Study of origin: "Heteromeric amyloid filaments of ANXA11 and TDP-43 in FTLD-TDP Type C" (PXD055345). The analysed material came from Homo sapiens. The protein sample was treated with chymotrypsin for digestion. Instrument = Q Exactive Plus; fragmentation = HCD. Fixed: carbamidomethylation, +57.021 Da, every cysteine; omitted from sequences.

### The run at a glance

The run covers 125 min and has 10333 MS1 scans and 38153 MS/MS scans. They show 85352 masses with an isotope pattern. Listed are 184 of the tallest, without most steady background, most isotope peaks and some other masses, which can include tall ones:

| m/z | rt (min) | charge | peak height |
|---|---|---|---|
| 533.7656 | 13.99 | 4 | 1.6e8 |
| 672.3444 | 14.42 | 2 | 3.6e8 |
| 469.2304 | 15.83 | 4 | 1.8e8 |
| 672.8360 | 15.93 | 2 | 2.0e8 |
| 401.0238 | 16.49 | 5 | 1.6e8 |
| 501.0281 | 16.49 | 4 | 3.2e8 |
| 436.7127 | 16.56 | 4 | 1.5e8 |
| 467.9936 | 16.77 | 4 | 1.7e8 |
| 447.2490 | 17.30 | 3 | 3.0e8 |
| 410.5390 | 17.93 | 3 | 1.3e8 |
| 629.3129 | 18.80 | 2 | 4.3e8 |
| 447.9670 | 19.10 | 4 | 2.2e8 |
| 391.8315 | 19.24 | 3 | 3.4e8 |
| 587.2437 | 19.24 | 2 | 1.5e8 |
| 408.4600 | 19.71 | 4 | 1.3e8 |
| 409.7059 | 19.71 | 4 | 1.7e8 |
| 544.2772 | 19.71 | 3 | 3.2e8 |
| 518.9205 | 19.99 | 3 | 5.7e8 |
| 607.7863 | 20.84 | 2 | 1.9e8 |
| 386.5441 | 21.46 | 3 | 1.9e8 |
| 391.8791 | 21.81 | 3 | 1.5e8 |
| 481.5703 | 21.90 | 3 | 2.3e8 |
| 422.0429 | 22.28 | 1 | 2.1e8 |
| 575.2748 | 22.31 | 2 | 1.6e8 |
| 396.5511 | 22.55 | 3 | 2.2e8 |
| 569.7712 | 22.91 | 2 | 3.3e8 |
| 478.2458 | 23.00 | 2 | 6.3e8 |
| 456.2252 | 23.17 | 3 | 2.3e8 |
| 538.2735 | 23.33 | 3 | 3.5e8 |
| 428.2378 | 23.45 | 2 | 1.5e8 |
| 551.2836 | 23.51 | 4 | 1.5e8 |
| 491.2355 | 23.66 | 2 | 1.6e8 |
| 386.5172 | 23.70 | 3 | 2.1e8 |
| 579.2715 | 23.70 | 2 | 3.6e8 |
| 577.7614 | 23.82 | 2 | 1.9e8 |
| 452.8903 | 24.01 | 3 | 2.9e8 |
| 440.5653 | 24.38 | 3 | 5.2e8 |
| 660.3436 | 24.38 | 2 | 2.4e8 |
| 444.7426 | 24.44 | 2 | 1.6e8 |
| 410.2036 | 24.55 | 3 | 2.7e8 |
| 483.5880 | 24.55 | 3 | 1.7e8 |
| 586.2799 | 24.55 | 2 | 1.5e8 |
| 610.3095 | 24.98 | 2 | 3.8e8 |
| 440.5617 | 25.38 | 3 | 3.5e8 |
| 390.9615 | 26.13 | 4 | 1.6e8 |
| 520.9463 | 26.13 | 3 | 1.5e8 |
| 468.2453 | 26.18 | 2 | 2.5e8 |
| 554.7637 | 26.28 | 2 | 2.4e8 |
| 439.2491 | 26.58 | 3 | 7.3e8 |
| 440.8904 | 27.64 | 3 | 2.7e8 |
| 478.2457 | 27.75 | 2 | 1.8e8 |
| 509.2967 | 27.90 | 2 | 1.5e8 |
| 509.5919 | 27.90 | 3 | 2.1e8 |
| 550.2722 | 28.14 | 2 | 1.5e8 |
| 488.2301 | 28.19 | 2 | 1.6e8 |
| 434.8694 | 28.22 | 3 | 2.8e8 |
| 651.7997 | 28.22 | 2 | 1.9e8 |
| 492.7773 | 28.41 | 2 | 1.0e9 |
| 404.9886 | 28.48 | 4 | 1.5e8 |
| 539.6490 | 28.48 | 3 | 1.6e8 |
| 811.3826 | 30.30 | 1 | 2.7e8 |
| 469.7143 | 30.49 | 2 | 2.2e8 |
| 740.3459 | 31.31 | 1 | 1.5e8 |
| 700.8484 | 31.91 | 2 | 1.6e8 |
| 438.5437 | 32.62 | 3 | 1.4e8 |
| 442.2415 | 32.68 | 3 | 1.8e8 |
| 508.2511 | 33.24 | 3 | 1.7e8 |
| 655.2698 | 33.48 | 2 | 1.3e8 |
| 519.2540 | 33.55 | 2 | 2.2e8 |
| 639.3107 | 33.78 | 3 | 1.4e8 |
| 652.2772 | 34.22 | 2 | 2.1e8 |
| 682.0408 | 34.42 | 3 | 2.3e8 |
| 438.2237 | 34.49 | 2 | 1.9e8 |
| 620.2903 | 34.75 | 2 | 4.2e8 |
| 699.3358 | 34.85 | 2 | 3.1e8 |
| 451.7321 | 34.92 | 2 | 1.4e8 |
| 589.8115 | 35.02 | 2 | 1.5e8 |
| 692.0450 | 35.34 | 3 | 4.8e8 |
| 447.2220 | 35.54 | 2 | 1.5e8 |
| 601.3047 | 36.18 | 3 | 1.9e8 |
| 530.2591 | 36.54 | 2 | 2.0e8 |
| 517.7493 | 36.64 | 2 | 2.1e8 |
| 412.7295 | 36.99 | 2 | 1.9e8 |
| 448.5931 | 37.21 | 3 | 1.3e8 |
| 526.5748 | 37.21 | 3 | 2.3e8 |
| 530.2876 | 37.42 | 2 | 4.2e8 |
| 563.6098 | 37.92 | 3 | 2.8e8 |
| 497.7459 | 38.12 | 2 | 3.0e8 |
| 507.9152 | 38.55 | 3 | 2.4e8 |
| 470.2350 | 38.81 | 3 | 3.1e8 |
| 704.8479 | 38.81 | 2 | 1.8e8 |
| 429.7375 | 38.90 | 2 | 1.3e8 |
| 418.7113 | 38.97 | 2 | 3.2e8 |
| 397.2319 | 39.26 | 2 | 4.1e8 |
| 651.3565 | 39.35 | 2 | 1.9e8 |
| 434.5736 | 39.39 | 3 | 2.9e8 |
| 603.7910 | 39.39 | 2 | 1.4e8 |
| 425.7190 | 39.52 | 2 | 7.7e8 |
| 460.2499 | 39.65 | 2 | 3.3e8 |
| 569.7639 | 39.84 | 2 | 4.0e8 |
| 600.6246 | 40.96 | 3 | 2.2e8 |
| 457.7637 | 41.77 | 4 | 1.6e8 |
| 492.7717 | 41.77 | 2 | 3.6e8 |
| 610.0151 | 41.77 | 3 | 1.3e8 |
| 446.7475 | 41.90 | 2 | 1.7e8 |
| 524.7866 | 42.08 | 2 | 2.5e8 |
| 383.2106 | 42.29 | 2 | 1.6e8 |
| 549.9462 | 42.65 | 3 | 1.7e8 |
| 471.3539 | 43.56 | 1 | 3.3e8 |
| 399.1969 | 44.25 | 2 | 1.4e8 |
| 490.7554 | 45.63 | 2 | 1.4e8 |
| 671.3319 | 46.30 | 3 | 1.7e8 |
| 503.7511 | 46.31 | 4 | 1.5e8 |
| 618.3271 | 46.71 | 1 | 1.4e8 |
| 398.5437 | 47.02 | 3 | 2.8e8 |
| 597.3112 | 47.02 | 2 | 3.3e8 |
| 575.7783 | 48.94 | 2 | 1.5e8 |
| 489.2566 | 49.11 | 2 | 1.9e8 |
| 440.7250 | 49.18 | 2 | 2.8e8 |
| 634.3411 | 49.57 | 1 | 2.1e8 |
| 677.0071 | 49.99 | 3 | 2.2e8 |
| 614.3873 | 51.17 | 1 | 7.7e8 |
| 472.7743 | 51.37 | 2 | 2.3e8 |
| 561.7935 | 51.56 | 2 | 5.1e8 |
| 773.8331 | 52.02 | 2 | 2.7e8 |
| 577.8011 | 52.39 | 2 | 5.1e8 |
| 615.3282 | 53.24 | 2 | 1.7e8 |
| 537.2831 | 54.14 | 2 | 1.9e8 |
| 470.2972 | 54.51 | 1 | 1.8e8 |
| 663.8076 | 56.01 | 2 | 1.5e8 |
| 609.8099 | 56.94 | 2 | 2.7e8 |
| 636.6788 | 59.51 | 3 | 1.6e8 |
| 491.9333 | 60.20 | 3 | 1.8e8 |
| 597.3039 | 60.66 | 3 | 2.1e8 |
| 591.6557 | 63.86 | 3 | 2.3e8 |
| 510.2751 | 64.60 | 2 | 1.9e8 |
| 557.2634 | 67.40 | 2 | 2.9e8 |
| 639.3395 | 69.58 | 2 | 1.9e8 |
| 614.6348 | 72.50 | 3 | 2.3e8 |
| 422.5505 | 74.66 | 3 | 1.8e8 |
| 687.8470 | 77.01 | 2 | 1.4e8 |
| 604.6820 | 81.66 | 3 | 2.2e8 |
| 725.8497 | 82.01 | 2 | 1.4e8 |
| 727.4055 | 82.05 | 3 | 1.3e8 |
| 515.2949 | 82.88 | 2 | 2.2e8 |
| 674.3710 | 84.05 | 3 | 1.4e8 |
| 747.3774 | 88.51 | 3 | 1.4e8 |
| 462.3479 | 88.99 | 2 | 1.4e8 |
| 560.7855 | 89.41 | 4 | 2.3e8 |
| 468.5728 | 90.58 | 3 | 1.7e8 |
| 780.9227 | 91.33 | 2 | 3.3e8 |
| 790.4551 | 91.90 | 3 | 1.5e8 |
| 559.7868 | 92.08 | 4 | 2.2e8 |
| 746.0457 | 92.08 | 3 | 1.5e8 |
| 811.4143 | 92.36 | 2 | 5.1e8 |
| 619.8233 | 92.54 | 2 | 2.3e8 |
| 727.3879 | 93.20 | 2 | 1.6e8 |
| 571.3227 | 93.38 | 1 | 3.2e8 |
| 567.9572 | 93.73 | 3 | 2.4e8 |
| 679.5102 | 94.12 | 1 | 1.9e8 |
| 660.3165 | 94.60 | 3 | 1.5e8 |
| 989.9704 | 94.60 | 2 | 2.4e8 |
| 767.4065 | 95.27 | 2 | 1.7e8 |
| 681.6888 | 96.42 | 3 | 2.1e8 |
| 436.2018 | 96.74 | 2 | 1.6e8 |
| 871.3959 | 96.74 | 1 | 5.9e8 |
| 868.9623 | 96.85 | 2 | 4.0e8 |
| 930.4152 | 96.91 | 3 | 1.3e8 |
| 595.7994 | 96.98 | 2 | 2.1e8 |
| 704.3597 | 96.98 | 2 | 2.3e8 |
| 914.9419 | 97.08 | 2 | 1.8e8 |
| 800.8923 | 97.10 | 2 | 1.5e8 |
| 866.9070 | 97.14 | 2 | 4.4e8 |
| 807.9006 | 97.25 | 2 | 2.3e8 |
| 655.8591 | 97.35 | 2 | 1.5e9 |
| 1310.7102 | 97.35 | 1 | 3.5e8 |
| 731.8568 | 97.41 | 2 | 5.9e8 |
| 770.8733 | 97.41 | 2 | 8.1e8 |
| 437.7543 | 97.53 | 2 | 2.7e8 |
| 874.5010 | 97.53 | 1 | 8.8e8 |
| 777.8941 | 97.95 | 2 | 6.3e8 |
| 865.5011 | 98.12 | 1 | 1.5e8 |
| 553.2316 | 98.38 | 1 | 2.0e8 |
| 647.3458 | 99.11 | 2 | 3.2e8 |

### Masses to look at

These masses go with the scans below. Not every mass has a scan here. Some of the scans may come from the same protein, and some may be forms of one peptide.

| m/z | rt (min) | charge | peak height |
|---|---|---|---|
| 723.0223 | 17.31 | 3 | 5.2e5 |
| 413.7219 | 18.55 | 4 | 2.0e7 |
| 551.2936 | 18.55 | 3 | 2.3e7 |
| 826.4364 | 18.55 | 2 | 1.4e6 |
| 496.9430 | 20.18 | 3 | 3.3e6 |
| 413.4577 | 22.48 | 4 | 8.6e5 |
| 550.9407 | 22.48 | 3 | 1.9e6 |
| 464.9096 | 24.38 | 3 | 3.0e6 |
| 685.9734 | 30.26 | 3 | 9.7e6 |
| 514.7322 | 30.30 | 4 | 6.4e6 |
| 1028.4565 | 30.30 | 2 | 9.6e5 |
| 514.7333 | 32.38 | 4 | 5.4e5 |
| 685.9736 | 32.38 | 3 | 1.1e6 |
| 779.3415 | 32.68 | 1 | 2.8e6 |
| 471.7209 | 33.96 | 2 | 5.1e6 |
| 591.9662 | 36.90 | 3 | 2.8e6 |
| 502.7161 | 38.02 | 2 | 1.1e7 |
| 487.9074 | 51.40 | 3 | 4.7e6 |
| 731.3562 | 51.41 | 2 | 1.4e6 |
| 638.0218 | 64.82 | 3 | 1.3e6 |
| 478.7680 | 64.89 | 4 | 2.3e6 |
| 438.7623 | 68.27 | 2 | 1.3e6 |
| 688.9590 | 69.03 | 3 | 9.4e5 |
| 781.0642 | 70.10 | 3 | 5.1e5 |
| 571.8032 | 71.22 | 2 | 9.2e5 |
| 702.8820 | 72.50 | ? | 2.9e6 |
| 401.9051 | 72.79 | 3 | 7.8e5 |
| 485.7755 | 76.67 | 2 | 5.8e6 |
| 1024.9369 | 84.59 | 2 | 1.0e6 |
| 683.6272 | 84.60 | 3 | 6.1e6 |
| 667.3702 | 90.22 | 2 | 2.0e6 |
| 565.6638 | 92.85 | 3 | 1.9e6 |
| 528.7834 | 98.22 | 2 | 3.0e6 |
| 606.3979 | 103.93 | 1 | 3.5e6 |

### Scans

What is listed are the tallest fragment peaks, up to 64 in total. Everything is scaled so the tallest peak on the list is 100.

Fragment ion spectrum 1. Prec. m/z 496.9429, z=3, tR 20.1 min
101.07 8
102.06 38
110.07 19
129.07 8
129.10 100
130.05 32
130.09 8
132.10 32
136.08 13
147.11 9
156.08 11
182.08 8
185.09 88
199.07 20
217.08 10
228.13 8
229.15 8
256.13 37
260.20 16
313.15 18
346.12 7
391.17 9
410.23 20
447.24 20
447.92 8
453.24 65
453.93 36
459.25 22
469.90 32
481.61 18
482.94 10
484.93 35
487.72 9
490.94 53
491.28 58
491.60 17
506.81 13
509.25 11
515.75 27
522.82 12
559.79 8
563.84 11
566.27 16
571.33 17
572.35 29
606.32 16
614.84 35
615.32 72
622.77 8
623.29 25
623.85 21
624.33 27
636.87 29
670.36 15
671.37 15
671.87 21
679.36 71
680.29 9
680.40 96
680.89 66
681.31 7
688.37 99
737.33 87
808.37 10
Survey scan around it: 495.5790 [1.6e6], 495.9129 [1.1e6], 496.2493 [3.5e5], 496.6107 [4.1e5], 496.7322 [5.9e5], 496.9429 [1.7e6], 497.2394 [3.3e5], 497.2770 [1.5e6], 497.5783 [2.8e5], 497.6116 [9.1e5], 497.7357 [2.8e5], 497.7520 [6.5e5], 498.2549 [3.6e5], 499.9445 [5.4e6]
Ranking: {"(ac)-SSEVSARRDAKKL": "near certain"}
Fragment ions:
615.32,b11²⁺
679.36,b12²⁺
490.94,precursor-H2O³⁺
102.06,a1
453.93,y12³⁺
130.05,b1
132.10,y1
636.87,y11²⁺
572.35,y10²⁺
515.75,b9²⁺
671.87,y12-NH3²⁺
199.07,b2-H2O
260.20,y2
670.36,b12-H2O²⁺
522.82,y9²⁺
563.84,y10-NH3²⁺
217.08,b2
346.12,b3

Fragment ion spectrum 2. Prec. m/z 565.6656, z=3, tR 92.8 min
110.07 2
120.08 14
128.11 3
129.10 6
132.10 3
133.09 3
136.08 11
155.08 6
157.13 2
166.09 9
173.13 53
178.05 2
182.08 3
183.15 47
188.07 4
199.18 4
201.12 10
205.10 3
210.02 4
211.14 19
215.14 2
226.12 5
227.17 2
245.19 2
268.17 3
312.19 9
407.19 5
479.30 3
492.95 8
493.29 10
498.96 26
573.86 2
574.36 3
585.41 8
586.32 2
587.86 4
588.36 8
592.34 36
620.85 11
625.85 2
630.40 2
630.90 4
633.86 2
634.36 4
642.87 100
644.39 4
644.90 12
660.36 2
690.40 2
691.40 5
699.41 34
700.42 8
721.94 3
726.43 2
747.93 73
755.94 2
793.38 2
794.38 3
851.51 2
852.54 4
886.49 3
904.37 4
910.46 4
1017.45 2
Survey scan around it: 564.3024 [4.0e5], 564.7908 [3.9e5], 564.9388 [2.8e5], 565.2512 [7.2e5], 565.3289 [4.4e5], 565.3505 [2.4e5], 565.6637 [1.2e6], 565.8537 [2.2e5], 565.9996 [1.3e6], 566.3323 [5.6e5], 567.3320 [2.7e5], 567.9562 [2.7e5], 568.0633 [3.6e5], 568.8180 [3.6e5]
Ranking: {"SIPITPERTDIARLL": "near certain"}
Fragment ions:
642.87,y11²⁺
747.93,y13²⁺
173.13,a2
183.15,int IP-CO
592.34,y10²⁺
699.41,y12²⁺
498.96,y13³⁺
211.14,int IP
201.12,b2
312.19,int PIT
585.41,y5
634.36,y11-NH3²⁺
132.10,y1
479.30,y8²⁺
215.14,int IT
690.40,y12-H2O²⁺
633.86,y11-H2O²⁺
227.17,y2-H2O
245.19,y2

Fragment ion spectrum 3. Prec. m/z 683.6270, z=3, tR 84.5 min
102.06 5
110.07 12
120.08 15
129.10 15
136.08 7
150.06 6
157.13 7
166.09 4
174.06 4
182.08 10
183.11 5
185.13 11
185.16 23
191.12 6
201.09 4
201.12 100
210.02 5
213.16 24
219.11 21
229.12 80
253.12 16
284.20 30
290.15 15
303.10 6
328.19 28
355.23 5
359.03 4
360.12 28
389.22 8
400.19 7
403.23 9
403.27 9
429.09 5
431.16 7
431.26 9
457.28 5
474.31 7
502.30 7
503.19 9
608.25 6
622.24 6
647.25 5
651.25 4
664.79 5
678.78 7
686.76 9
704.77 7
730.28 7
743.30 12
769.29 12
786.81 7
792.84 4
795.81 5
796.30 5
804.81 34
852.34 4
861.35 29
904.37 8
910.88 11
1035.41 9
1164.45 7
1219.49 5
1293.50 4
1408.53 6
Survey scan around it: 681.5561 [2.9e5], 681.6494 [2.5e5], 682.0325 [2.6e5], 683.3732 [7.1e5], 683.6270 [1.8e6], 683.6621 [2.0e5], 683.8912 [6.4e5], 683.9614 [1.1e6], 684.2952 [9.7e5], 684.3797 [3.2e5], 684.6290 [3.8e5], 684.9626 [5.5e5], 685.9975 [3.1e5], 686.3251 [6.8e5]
Ranking: {"DLVLAEDEEMNRMHESM": "near certain"}
Fragment ions:
201.12,a2
229.12,b2
804.81,y13²⁺
284.20,int VLA
861.35,y14²⁺
328.19,b3
213.16,int LV
185.16,int LV-CO
110.07,imm. H
769.29,y12²⁺
910.88,y15²⁺
185.13,int LA
503.19,y4
1035.41,y8
904.37,y7
157.13,int LA-CO
704.77,y11²⁺
1164.45,y9
150.06,y1
1408.53,y11
796.30,y13-NH3²⁺
647.25,y10²⁺
795.81,y13-H2O²⁺
102.06,imm. E
852.34,y14-H2O²⁺
201.09,int AE
1293.50,y10

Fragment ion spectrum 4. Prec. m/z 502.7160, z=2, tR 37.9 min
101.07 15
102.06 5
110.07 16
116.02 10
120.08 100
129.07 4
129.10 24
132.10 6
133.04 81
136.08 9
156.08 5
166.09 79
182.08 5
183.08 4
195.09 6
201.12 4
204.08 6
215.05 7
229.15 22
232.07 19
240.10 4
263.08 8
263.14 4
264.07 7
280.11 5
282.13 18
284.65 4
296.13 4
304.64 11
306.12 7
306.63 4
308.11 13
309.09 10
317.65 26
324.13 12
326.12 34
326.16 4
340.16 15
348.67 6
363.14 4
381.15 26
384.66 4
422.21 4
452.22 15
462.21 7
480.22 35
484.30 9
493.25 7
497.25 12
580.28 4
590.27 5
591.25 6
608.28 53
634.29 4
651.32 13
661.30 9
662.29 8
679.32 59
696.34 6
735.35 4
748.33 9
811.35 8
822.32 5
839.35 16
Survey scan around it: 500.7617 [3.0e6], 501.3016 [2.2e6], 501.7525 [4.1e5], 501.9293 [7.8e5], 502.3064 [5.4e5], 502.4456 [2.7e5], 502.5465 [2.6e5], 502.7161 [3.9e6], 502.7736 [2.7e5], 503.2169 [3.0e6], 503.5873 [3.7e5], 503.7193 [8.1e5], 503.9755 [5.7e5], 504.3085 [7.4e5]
Ranking: {"ADHGVQACF": "near certain"}
Fragment ions:
120.08,imm. F
133.04,imm. C(cam)
166.09,y1
679.32,b7
608.28,b6
480.22,b5
326.12,y2
381.15,b4
232.07,int AC
110.07,imm. H
839.35,b8
452.22,a5
101.07,imm. Q
340.16,b7²⁺
651.32,a7
308.11,y2-H2O
324.13,b3
304.64,b6²⁺
661.30,b7-H2O
811.35,a8
662.29,b7-NH3
306.12,b3-H2O
462.21,b5-H2O
195.09,int HG
204.08,int AC-CO
591.25,b6-NH3
822.32,b8-NH3
590.27,b6-H2O
422.21,int HGVQ
363.14,b4-H2O
580.28,a6

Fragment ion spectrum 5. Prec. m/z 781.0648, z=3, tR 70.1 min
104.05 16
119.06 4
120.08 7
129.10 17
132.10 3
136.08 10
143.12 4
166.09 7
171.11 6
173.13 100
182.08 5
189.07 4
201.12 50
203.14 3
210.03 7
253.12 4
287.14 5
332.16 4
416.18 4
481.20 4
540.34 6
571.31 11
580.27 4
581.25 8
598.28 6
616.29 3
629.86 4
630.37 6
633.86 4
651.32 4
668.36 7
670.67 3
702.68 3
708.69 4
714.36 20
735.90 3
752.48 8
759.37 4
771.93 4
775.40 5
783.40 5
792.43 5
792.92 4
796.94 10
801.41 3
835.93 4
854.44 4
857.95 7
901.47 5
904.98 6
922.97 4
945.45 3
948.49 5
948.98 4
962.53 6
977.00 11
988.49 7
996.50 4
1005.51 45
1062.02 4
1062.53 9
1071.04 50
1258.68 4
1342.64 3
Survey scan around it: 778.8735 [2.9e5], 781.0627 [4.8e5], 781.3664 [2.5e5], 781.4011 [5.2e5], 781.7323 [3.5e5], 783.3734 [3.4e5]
Ranking: {"SIMGGSTDGLRQKQVDKLSSSF": "near certain"}
Fragment ions:
173.13,a2
201.12,b2
1071.04,y20²⁺
1005.51,y19²⁺
714.36,y20³⁺
104.05,imm. M
977.00,y18²⁺
796.94,y14²⁺
1062.53,y20-NH3²⁺
668.36,y6
120.08,imm. F
166.09,y1
904.98,y16²⁺
171.11,int GL
901.47,b17²⁺
775.40,precursor-NH3³⁺
948.49,y17²⁺
783.40,y7
143.12,int GL-CO
996.50,y19-H2O²⁺
1062.02,y20-H2O²⁺
189.07,int MG
854.44,y15²⁺
332.16,b3
253.12,y2
651.32,y6-NH3

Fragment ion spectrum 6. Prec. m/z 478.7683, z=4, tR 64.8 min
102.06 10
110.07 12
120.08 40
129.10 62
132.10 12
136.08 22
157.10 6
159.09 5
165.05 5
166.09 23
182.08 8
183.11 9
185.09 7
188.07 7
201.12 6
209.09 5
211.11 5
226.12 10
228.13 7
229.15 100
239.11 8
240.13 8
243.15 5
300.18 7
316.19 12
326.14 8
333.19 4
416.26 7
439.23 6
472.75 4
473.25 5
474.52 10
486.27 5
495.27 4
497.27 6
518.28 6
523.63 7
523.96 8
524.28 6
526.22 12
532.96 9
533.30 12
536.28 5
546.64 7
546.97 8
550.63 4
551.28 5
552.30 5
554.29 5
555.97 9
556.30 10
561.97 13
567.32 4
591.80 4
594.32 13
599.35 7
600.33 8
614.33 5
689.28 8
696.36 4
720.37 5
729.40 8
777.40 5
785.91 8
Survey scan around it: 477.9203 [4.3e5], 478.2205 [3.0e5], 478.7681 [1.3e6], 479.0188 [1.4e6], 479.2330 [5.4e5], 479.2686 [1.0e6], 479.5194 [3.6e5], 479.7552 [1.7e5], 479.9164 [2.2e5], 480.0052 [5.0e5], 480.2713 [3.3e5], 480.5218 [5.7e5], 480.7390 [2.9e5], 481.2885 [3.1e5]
Ranking: {"LNKKDLFEEKITHSPL": "very likely"}
Fragment ions:
229.15,y2
120.08,imm. F
594.32,b15³⁺
561.97,b14³⁺
316.19,y3
110.07,imm. H
533.30,b13³⁺ M+1
132.10,y1
474.52,precursor-NH3⁴⁺
102.06,imm. E
532.96,b13³⁺
239.11,int TH
600.33,y15³⁺
326.14,int THS
599.35,b5
185.09,int SP
300.18,b5²⁺
228.13,b2
439.23,int ITHS
157.10,int SP-CO
518.28,y9-H2O²⁺
536.28,y5-H2O
486.27,b8-NH3²⁺
243.15,int NK
554.29,y5
211.11,b2-NH3
614.33,b10-H2O²⁺
591.80,y10-H2O²⁺

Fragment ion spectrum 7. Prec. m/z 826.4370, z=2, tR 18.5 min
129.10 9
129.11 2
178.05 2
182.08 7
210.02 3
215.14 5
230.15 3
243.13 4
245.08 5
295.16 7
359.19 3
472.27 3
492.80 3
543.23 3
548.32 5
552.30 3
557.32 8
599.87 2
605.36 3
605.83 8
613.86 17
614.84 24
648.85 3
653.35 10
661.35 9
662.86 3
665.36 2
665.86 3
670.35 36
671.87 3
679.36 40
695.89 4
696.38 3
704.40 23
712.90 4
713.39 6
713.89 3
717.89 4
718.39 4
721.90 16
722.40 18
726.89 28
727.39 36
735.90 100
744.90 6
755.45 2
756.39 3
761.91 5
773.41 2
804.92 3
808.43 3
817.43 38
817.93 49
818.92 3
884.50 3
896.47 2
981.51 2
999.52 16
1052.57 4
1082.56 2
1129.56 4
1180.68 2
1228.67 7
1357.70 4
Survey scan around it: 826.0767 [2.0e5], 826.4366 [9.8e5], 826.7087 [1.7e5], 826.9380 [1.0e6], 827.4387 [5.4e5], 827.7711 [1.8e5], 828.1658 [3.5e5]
Ranking: {"EDLNKRKDTKEIY": "near certain"}
Fragment ions:
735.90,b12²⁺
817.93,precursor-H2O²⁺ M+1
679.36,b11²⁺
817.43,precursor-H2O²⁺
670.35,b11-H2O²⁺
727.39,b12-NH3²⁺
726.89,b12-H2O²⁺
614.84,b10²⁺
704.40,y11²⁺
999.52,b8
653.35,y5
605.83,b10-H2O²⁺
295.16,y2
1228.67,b10
215.14,int EI-CO
245.08,b2
761.91,y12²⁺
1357.70,b11
243.13,int EI
1052.57,y8
695.89,y11-NH3²⁺
884.50,b7
756.39,b6
359.19,int TKE
552.30,y4
472.27,int TKEI
1082.56,b9-H2O
1180.68,y9
981.51,b8-H2O
896.47,y7

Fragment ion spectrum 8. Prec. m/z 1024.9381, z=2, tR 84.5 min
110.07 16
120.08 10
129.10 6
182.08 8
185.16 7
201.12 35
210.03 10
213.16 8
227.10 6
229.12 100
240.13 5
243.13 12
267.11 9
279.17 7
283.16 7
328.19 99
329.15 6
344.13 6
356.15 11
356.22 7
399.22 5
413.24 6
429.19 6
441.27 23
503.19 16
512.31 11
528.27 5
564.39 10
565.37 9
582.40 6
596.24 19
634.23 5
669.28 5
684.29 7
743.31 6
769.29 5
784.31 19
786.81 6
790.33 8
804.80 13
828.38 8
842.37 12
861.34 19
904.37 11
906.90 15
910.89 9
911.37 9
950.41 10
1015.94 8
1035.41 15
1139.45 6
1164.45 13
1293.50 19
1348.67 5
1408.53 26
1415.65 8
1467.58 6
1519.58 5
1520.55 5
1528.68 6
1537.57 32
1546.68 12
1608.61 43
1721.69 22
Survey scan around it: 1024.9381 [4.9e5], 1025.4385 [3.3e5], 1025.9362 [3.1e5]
Same neutral mass as scan 3, in a different charge state and at about the same time. The peaks in common include that scan's y8, y9, y10, y11, y12²⁺, y13²⁺, y14²⁺ and y15²⁺.
Ranking: {"DLVLAEDEEMNRMHESM": "near certain"}
Fragment ions:
229.12,b2
328.19,b3
1608.61,y13
201.12,a2
1537.57,y12
1408.53,y11
441.27,b4
1721.69,y14
1293.50,y10
861.34,y14²⁺
503.19,y4
110.07,imm. H
906.90,b15²⁺
1035.41,y8
804.80,y13²⁺
1164.45,y9
842.37,b14²⁺
1546.68,b13
512.31,b5
904.37,y7
950.41,b16²⁺
910.89,y15²⁺
267.11,int HE
213.16,int LV
1415.65,b12
1015.94,precursor-H2O²⁺
790.33,y6
185.16,int LV-CO
413.24,int VLAE
429.19,int LAED
1528.68,b13-H2O
769.29,y12²⁺
1520.55,y12-NH3
634.23,y5

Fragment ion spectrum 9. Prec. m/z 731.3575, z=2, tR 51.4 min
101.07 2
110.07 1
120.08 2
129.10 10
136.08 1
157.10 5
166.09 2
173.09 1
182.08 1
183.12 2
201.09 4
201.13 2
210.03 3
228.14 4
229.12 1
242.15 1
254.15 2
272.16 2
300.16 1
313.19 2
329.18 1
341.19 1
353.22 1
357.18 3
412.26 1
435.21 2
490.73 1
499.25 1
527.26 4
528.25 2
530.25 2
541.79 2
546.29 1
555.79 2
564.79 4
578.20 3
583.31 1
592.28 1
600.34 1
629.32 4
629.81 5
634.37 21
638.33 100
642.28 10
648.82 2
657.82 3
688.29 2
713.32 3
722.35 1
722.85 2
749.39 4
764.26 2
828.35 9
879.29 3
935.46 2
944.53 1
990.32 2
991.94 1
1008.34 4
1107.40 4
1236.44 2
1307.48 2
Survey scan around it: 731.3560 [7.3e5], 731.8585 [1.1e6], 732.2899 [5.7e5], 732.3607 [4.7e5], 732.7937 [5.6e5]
Ranking: {"ADPSRADDARQLF": "near certain"}
Fragment ions:
638.33,y11²⁺
634.37,y5
642.28,int PSRADD
828.35,b8
629.81,y11-NH3²⁺
749.39,y6
527.26,b5
629.32,y11-H2O²⁺
713.32,b7
166.09,y1
528.25,b10²⁺
120.08,imm. F
648.82,b12²⁺
935.46,y8
722.85,precursor-NH3²⁺
722.35,precursor-H2O²⁺
592.28,b11²⁺
546.29,y9²⁺
341.19,int PSR

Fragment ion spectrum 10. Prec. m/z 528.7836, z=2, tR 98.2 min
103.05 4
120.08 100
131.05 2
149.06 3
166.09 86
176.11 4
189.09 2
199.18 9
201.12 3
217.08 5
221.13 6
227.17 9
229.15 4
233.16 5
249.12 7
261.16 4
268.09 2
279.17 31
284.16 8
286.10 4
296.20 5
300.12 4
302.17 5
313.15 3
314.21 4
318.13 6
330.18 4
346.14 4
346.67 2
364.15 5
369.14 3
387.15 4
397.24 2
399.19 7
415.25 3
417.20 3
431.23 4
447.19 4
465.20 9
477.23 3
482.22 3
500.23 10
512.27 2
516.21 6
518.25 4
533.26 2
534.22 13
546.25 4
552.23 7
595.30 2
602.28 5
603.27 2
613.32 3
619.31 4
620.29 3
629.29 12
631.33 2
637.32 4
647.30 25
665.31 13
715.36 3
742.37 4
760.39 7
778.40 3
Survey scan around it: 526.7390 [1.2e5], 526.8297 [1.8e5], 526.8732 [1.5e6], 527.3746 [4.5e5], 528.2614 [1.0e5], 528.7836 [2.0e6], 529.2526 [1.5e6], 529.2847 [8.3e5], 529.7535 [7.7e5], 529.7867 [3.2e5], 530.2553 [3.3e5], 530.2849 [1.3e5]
Ranking: {"FTDTSIILF": "near certain"}
Fragment ions:
120.08,imm. F
166.09,y1
279.17,y2
647.30,b6-H2O
665.31,b6
534.22,b5-H2O
199.18,int II-CO
227.17,int II
465.20,b4
284.16,int TSI-H2O
552.23,b5
760.39,b7-H2O
249.12,b2
318.13,int TDT
221.13,a2
217.08,int TD
364.15,b3
302.17,int TSI
296.20,int SII-H2O
300.12,int TDT-H2O
447.19,b4-H2O
637.32,a6
261.16,y2-H2O
346.14,b3-H2O
314.21,int SII
417.20,int DTSI
415.25,int TSII
778.40,b7
201.12,int SI
189.09,int TS

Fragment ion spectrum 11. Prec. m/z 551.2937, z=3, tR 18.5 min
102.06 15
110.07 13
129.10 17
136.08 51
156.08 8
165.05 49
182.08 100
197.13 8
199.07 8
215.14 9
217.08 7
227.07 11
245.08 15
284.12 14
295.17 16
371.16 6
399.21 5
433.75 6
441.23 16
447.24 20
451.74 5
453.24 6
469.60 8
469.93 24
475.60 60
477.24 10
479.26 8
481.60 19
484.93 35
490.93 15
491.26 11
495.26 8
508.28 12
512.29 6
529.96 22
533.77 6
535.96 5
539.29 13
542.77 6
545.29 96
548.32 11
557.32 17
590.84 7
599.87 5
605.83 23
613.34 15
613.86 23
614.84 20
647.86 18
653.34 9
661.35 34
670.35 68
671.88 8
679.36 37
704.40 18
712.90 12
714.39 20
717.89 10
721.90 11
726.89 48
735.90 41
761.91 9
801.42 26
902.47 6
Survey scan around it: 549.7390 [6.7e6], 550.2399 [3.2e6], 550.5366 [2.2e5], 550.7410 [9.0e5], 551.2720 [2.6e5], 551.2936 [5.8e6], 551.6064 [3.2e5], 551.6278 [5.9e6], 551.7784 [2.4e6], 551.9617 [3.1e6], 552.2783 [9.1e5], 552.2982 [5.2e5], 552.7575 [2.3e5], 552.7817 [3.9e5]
Same neutral mass as scan 7, in a different charge state and at about the same time. The peaks in common include that scan's b2, b10²⁺, b11²⁺, b12²⁺, y2, y5, y11²⁺ and y12²⁺.
Ranking: {"EDLNKRKDTKEIY": "near certain"}
Fragment ions:
182.08,y1
545.29,precursor-H2O³⁺
670.35,b11-H2O²⁺
136.08,imm. Y
726.89,b12-H2O²⁺
735.90,b12²⁺
679.36,b11²⁺
469.93,y11³⁺
605.83,b10-H2O²⁺
614.84,b10²⁺
647.86,y10²⁺
704.40,y11²⁺
295.17,y2
102.06,a1
245.08,b2
508.28,y12³⁺
491.26,b8-H2O²⁺
227.07,b2-H2O
653.34,y5
761.91,y12²⁺
217.08,a2
590.84,y9²⁺
433.75,b7-H2O²⁺

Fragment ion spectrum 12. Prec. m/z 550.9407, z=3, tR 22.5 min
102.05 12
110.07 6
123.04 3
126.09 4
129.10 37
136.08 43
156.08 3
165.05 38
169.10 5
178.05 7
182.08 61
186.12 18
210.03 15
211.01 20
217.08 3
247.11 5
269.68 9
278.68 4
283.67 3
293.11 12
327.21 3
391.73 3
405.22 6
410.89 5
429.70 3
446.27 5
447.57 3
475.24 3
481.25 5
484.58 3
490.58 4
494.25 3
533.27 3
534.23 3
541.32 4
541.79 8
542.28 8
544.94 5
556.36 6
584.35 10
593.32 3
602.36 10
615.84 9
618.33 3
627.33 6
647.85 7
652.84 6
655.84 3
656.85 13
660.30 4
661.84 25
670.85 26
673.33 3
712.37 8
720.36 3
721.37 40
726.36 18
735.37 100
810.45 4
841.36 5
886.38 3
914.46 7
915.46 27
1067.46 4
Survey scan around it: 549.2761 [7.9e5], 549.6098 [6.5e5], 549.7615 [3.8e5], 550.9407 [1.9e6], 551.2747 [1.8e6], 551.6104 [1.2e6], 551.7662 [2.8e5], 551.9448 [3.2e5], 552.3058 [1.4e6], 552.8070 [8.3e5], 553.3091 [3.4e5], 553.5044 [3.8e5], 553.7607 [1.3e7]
Ranking: {"EKRGIPEARESSEY": "very likely"}
Fragment ions:
735.37,b13²⁺
182.08,y1
136.08,imm. Y
670.85,b12²⁺
661.84,b12-H2O²⁺
726.36,b13-H2O²⁺
293.11,y2-H2O
102.05,a1
584.35,b5
627.33,b11²⁺
556.36,a5
544.94,precursor-H2O³⁺
810.45,b7
1067.46,y9
283.67,b5-H2O²⁺
618.33,b11-H2O²⁺
217.08,int ES
534.23,y9²⁺

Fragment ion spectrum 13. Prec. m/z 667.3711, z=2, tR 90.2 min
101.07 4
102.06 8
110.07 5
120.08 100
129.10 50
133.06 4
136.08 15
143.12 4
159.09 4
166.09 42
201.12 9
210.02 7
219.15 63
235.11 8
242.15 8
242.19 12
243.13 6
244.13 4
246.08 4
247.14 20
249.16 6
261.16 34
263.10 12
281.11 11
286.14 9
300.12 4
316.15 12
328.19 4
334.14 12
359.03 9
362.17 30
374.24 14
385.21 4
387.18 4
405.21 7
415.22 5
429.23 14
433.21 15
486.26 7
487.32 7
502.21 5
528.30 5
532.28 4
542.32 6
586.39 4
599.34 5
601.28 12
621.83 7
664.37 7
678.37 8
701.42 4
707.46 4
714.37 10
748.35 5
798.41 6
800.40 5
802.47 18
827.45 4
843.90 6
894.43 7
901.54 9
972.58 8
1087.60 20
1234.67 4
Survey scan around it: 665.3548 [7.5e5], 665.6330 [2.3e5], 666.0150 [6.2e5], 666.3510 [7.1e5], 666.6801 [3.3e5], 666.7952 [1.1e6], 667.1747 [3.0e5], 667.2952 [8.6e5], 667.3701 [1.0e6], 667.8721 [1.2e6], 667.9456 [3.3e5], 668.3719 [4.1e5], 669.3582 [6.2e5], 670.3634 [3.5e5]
Ranking: {"VFDAVTDVIIKN": "near certain"}
Fragment ions:
120.08,imm. F
219.15,a2
261.16,y2
362.17,b3
247.14,b2
1087.60,y10
802.47,y7
433.21,b4
374.24,y3
429.23,int TDVI
316.15,int VTD
263.10,int FD
334.14,int FDA
242.19,int IK
286.14,int DAV
901.54,y8
201.12,int VT
972.58,y9
235.11,int FD-CO
487.32,y4
405.21,a4
748.35,b7
415.22,int VTDV
586.39,y5
133.06,y1
244.13,y2-NH3
1234.67,y11
328.19,int DVI
532.28,b5
701.42,y6
387.18,int DAVT

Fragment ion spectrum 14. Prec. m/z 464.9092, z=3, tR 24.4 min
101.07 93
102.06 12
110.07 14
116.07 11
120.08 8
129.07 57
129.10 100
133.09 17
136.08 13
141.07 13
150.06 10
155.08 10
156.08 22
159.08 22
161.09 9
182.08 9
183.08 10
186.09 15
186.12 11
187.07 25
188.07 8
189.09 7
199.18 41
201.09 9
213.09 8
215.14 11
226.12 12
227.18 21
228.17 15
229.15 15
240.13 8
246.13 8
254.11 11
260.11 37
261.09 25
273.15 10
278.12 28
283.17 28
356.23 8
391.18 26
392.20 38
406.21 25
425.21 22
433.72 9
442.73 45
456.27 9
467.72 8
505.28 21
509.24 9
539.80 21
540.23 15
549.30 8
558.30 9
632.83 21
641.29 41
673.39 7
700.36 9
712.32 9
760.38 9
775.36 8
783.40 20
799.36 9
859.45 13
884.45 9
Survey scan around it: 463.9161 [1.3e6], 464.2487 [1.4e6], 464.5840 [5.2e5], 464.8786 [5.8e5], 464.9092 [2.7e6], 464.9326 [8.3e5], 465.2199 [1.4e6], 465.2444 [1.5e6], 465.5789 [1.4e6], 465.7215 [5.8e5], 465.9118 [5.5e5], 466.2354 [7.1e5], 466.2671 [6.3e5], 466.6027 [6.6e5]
Ranking: {"GAGESGKSTIVKQM": "near certain"}
Fragment ions:
101.07,a2
129.07,b2
260.11,y2-H2O
278.12,y2
261.09,y2-NH3
406.21,y3
539.80,y10²⁺
505.28,y4
632.83,y12²⁺
186.09,b3
102.06,imm. E
273.15,int SGK
150.06,y1
558.30,b12²⁺
549.30,b12-H2O²⁺
356.23,int VKQ
775.36,b9

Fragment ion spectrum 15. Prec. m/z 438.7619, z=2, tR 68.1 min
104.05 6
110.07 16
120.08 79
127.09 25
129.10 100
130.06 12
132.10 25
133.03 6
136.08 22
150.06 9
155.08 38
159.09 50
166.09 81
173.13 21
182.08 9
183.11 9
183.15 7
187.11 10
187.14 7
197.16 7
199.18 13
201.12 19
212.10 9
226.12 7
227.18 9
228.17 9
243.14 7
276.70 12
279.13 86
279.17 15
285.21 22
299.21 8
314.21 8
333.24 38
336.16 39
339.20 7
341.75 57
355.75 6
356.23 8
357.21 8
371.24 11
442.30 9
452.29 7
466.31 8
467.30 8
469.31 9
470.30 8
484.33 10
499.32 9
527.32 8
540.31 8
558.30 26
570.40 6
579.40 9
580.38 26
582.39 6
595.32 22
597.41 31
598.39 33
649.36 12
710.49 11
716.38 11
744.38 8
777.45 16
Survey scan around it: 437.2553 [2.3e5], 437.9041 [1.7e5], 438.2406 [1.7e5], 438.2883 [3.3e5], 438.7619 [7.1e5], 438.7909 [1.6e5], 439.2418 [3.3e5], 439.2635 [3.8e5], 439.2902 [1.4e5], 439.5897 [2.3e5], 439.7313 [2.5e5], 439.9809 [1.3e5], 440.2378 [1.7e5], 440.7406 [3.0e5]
Ranking: {"VKSLLGPY": "toss-up", "VKAELGFL": "long shot"}
Different peptides fit this precursor.
Fragment ions (best match):
279.13,y2
336.16,y3
598.39,b6
580.38,b6-H2O
136.08,imm. Y
777.45,y7
228.17,b2
442.30,int KSLL
182.08,y1
314.21,int SLL
570.40,a6

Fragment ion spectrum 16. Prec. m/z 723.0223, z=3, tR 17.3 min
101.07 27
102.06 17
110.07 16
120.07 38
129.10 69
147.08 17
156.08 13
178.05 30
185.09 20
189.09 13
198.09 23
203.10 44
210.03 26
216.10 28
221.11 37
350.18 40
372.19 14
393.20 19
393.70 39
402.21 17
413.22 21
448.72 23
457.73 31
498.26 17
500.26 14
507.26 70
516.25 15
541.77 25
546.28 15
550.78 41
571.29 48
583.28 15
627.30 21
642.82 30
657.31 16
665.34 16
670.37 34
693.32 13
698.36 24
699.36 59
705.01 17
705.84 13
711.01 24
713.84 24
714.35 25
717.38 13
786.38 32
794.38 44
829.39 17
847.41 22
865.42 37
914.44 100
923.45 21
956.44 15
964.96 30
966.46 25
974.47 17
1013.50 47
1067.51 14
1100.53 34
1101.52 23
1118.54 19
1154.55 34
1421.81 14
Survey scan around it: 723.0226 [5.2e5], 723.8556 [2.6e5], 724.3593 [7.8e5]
Ranking: {"RQQSAQSQVSTTAENKTTTT": "near certain"}
Fragment ions:
914.44,b8
507.26,b9²⁺
699.36,b6
571.29,b5
1013.50,b9
794.38,y7
203.10,y2-H2O
550.78,b10²⁺
350.18,b6²⁺
393.70,b7²⁺
120.07,y1
221.11,y2
865.42,y8
1154.55,y11
1100.53,b10
786.38,b7
457.73,b8²⁺
642.82,b12-H2O²⁺
964.96,b18-H2O²⁺
216.10,int QS
101.07,imm. Q
966.46,y9
541.77,b10-H2O²⁺
198.09,int QS-H2O
448.72,b8-H2O²⁺
847.41,y8-H2O
923.45,b17²⁺
627.30,y12²⁺
413.22,b3
102.06,y1-H2O
498.26,b9-H2O²⁺
665.34,y6
1067.51,y10
372.19,int ENK
500.26,b4

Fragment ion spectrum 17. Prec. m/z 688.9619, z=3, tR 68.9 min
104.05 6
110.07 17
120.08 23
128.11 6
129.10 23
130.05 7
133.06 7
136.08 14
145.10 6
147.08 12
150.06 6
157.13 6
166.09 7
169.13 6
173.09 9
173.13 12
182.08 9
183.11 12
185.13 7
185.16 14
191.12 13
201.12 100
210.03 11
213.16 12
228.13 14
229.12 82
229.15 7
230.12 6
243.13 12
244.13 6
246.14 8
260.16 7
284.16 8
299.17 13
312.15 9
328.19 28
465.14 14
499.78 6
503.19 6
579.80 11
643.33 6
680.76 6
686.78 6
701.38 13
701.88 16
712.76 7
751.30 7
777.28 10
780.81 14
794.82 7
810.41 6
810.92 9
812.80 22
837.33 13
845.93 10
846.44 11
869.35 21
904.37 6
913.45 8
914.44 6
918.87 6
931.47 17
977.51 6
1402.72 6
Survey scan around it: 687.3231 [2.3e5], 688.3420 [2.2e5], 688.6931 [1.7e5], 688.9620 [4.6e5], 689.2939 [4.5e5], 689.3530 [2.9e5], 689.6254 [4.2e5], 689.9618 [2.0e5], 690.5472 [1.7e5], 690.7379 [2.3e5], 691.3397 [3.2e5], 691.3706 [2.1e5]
Compared with scan 8, this peptide measures about 16.00 Da heavier. Shared peaks include that scan's b2, b3, y4 and y7. Shifted by that mass, divided by the ion's charge: that scan's y12²⁺ to 777.28, y13²⁺ to 812.80, y14²⁺ to 869.35, y15²⁺ to 918.87.
Ranking: {"DLVLAEDEEM(ox)NRMHESM": "very likely"}
Fragment ions:
201.12,a2
229.12,b2
328.19,b3
812.80,y13²⁺
869.35,y14²⁺
110.07,imm. H
780.81,y13-CH4SO²⁺
777.28,y12²⁺
712.76,y11²⁺
918.87,y15²⁺
680.76,y11-CH4SO²⁺
503.19,y4
104.05,imm. M
904.37,y7
150.06,y1

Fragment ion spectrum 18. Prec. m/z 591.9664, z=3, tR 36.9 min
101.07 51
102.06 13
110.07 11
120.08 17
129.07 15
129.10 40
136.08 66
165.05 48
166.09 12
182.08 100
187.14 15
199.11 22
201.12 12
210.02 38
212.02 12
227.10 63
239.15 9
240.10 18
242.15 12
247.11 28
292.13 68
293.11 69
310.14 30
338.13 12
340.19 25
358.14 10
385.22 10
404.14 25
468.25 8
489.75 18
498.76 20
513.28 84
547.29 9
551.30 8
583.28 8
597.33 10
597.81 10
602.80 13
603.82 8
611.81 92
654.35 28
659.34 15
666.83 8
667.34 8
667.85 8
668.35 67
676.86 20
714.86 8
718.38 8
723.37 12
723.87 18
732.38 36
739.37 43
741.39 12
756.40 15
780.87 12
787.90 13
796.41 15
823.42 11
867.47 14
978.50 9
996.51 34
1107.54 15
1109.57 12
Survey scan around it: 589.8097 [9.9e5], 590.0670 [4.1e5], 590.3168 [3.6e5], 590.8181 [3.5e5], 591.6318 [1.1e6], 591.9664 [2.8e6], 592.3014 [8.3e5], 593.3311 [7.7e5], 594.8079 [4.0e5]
Ranking: {"VREQPEKEPELQQY selected as M+1": "near certain"}
Fragment ions:
182.08,y1
611.81,b10²⁺
513.28,b4
293.11,y2-NH3
292.13,y2-H2O
668.35,b11²⁺
136.08,imm. Y
227.10,int PE
101.07,imm. Q
739.37,b6
732.38,b12²⁺
996.51,b8
310.14,y2
340.19,int PEL
199.11,int PE-CO
498.76,b8²⁺
723.87,b12-NH3²⁺
489.75,b8-H2O²⁺
120.08,b2-NH3²⁺
796.41,b13²⁺
659.34,b11-H2O²⁺
867.47,b7
602.80,b10-H2O²⁺
787.90,b13-NH3²⁺
102.06,imm. E
723.37,b12-H2O²⁺
242.15,int LQ
239.15,b2-NH3
547.29,b9²⁺
978.50,b8-H2O
468.25,int PELQ

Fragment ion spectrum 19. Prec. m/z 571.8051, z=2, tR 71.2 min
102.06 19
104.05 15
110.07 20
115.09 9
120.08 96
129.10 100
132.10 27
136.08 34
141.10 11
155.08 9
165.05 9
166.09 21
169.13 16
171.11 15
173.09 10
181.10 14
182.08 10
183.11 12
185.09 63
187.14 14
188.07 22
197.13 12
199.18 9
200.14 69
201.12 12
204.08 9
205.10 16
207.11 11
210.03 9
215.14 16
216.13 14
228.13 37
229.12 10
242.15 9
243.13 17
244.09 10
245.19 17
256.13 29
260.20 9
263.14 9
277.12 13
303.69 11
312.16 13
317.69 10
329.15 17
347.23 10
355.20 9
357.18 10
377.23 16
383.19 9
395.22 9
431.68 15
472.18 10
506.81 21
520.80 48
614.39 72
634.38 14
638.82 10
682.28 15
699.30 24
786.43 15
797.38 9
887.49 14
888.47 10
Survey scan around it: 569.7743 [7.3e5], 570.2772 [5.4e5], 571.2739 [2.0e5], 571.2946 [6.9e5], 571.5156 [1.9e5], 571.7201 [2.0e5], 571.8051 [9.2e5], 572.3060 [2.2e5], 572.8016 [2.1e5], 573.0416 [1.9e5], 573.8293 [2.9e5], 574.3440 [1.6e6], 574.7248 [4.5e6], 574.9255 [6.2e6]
Ranking: {"(ac)-AAATGDPGLSKL": "near certain"}
Fragment ions:
614.39,y6
185.09,b2
228.13,a3
256.13,b3
132.10,y1
786.43,y8
887.49,y9
357.18,b4
347.23,y3
260.20,y2
355.20,int PGLS
383.19,int DPGL

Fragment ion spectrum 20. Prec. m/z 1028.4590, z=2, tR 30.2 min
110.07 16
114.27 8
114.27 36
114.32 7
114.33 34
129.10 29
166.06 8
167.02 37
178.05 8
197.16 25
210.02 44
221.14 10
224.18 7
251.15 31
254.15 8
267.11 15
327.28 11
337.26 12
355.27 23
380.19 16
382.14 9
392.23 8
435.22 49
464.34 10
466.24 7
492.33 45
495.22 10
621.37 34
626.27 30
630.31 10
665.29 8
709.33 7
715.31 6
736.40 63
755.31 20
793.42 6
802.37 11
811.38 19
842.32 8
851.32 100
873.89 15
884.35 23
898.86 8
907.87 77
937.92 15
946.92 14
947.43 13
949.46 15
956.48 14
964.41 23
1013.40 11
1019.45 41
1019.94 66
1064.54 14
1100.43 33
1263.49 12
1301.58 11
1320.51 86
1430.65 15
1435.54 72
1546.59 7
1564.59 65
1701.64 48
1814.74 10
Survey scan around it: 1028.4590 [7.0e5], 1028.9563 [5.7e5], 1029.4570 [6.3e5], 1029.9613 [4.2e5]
Ranking: {"KIIHEDGYSEEECRQY": "near certain"}
Fragment ions:
851.32,y13²⁺
1320.51,y10
907.87,y14²⁺
1435.54,y11
1019.94,precursor-NH3²⁺
1564.59,y12
736.40,b6
1701.64,y13
492.33,b4
1019.45,precursor-H2O²⁺
621.37,b5
1100.43,y8
251.15,int IH
626.27,y4
355.27,b3
884.35,y6
964.41,y15²⁺
755.31,y5
110.07,imm. H
380.19,int IHE
1430.65,b12
267.11,int HE
873.89,b14²⁺
937.92,b15²⁺
956.48,b8
337.26,b3-H2O
1263.49,y9
327.28,a3
1013.40,y7
1814.74,y14
464.34,a4
495.22,int IHED
382.14,int HED
842.32,y13-H2O²⁺
898.86,y14-H2O²⁺
1546.59,y12-H2O
224.18,b2-H2O
466.24,y3
793.42,b7

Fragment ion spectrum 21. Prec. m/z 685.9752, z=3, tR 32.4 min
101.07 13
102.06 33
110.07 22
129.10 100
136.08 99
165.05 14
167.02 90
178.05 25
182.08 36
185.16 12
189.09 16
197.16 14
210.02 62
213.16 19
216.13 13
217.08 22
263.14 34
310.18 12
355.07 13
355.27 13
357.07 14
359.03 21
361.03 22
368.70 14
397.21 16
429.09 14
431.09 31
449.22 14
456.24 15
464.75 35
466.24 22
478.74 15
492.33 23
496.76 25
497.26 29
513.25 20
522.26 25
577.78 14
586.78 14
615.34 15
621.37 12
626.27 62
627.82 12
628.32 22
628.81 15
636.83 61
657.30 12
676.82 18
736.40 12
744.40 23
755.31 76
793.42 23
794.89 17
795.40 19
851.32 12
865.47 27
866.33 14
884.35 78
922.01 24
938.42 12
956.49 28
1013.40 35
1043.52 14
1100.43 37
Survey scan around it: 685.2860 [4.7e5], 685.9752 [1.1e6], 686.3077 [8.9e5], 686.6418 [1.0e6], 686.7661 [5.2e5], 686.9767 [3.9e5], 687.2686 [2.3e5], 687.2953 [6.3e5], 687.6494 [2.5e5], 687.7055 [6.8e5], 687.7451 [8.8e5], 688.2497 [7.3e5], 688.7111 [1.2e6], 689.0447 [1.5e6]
Same neutral mass as scan 20, in a different charge state, but 2 min later. Shared peaks include scan 20's b8, y3, y4, y5, y6, y7, y8 and y13²⁺.
Ranking: {"KIIHEDGYSEEECRQY": "near certain"}
Fragment ions:
136.08,imm. Y
884.35,y6
755.31,y5
626.27,y4
1100.43,y8
182.08,y1
1013.40,y7
102.06,imm. E
956.49,b8
522.26,b9²⁺
793.42,b7
492.33,b4
466.24,y3
217.08,int SE
110.07,imm. H
513.25,b9-H2O²⁺
397.21,b7²⁺
189.09,int SE-CO
478.74,b8²⁺
577.78,b10-H2O²⁺
1043.52,b9
368.70,b6²⁺
586.78,b10²⁺
449.22,y3-NH3
101.07,imm. Q
355.27,b3
736.40,b6
621.37,b5
851.32,y13²⁺

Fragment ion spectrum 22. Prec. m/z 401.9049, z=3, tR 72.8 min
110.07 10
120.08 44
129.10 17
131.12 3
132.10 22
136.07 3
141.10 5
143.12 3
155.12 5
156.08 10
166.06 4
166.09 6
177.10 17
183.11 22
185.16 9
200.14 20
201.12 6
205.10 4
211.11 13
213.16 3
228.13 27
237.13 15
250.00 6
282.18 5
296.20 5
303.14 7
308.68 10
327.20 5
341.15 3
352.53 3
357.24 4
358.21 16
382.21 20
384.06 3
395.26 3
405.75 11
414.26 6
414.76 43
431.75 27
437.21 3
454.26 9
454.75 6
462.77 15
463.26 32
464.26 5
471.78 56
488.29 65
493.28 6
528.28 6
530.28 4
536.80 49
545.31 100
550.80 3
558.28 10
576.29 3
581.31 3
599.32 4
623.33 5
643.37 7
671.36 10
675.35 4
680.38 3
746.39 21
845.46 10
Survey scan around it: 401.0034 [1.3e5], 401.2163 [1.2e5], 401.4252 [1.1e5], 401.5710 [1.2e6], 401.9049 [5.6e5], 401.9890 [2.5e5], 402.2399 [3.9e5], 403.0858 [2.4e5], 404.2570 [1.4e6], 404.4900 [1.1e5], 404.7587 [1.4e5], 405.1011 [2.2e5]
Ranking: {"LNLVAVRRDF selected as M+1": "near certain"}
Fragment ions:
545.31,y9²⁺
488.29,y8²⁺
536.80,y9-NH3²⁺
120.08,imm. F
228.13,b2
431.75,y7²⁺
746.39,y6-NH3
200.14,a2
382.21,y6²⁺
211.11,b2-NH3
845.46,y7-NH3
185.16,int LV-CO
166.09,y1
327.20,int NLV
675.35,y5-NH3
213.16,int LV
576.29,y4-NH3
437.21,y3

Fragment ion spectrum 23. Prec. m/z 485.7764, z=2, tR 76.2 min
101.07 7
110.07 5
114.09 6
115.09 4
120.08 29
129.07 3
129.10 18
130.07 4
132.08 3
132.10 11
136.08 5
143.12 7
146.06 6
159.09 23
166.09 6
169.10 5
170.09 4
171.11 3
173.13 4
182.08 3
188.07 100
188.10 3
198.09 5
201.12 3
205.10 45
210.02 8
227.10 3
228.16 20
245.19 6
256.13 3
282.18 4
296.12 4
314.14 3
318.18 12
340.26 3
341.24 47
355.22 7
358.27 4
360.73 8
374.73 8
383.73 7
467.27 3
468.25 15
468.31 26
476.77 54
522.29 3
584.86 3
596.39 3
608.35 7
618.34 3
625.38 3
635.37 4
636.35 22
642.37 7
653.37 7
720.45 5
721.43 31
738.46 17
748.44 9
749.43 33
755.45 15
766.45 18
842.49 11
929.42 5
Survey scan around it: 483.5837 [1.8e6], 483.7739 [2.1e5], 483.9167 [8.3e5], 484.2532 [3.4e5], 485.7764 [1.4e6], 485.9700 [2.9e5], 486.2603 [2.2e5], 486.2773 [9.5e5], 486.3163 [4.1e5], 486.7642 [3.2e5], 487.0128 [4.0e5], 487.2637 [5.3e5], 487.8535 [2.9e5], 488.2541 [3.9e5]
Ranking: {"QSLRPALW": "near certain"}
Fragment ions:
476.77,precursor-H2O²⁺
205.10,y1
749.43,b7-NH3
159.09,imm. W
636.35,b6-NH3
766.45,b7
738.46,a7
468.25,b4-NH3
755.45,y6
318.18,y2
842.49,y7
748.44,b7-H2O
374.73,b7-H2O²⁺
653.37,b6
383.73,b7²⁺
101.07,a1
642.37,y5
169.10,int PA
198.09,b2-H2O
282.18,int PAL
635.37,b6-H2O
173.13,int SL-CO
625.38,a6
188.10,a2
467.27,b4-H2O
201.12,int SL

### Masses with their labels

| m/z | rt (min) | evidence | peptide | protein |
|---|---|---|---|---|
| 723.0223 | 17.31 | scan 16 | RQQSAQSQVSTTAENKTTTT | NAT10 |
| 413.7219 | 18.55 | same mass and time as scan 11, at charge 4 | EDLNKRKDTKEIY | GNAI2 (or a close relative) |
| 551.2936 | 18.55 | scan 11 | EDLNKRKDTKEIY | GNAI2 (or a close relative) |
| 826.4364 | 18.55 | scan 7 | EDLNKRKDTKEIY | GNAI2 (or a close relative) |
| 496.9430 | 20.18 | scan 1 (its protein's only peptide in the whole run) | (ac)-SSEVSARRDAKKL | ZFYVE21 (rests on one peptide) |
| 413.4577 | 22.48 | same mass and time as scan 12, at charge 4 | EKRGIPEARESSEY | HEMK1 |
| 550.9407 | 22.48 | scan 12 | EKRGIPEARESSEY | HEMK1 |
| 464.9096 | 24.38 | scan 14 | GAGESGKSTIVKQM | GNAI2 (or a close relative) |
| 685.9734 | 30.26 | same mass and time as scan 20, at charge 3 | KIIHEDGYSEEECRQY | GNAI2 |
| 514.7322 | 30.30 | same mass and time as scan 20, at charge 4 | KIIHEDGYSEEECRQY | GNAI2 |
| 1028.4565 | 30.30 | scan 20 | KIIHEDGYSEEECRQY | GNAI2 |
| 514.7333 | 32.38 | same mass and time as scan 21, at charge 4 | KIIHEDGYSEEECRQY | GNAI2 |
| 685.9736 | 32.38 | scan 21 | KIIHEDGYSEEECRQY | GNAI2 |
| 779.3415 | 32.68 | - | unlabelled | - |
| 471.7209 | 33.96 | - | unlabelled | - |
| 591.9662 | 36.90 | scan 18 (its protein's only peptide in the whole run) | VREQPEKEPELQQY selected as M+1 | EIF3A (rests on one peptide) |
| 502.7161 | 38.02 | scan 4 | ADHGVQACF | GNAI2 |
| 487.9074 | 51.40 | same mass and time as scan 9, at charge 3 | ADPSRADDARQLF | GNAI2 |
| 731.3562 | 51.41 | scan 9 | ADPSRADDARQLF | GNAI2 |
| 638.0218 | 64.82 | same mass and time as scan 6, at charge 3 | LNKKDLFEEKITHSPL | GNAI2 |
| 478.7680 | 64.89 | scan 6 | LNKKDLFEEKITHSPL | GNAI2 |
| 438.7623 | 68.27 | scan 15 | VKSLLGPY (uncertain) | NAT10, if the peptide is right |
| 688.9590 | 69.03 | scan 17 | DLVLAEDEEM(ox)NRMHESM | GNAI2 (or a close relative) |
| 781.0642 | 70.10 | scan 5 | SIMGGSTDGLRQKQVDKLSSSF | SEC31A |
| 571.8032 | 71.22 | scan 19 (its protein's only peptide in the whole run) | (ac)-AAATGDPGLSKL | ATG7 (rests on one peptide) |
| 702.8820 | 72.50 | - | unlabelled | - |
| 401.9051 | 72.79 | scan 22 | LNLVAVRRDF selected as M+1 | HEMK1 |
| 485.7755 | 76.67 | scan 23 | QSLRPALW | HEMK1 |
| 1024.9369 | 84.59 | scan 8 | DLVLAEDEEMNRMHESM | GNAI2 (or a close relative) |
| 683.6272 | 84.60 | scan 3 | DLVLAEDEEMNRMHESM | GNAI2 (or a close relative) |
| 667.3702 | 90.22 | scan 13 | VFDAVTDVIIKN | GNAI2 (or a close relative) |
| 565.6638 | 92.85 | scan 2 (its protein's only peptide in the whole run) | SIPITPERTDIARLL | EIF3A (rests on one peptide) |
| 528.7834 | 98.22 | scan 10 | FTDTSIILF | GNAI2 (or a close relative) |
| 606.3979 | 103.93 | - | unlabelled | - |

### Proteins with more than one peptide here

- Scans 2 and 18: 2 peptides of Eukaryotic translation initiation factor 3 subunit A (EIF3A, Q14152). These scans cover residues 328-342 and 414-427 of its 1382 residues.
- Scans 3, 4, 6, 7, 8, 9, 10, 11, 13, 14, 17, 20 and 21: 9 peptides of Guanine nucleotide-binding protein G(i) subunit alpha-2 (GNAI2, P04899). These scans cover residues 40-69, 96-108, 133-141, 232-248, 260-284, 309-321 and 336-347 of its 355 residues. 5 of the peptides could also come from a close relative.
- Scans 12, 22 and 23: 3 peptides of MTRF1L release factor glutamine methyltransferase (HEMK1, Q9Y5R4). These scans cover residues 53-66, 78-85 and 315-324 of its 338 residues.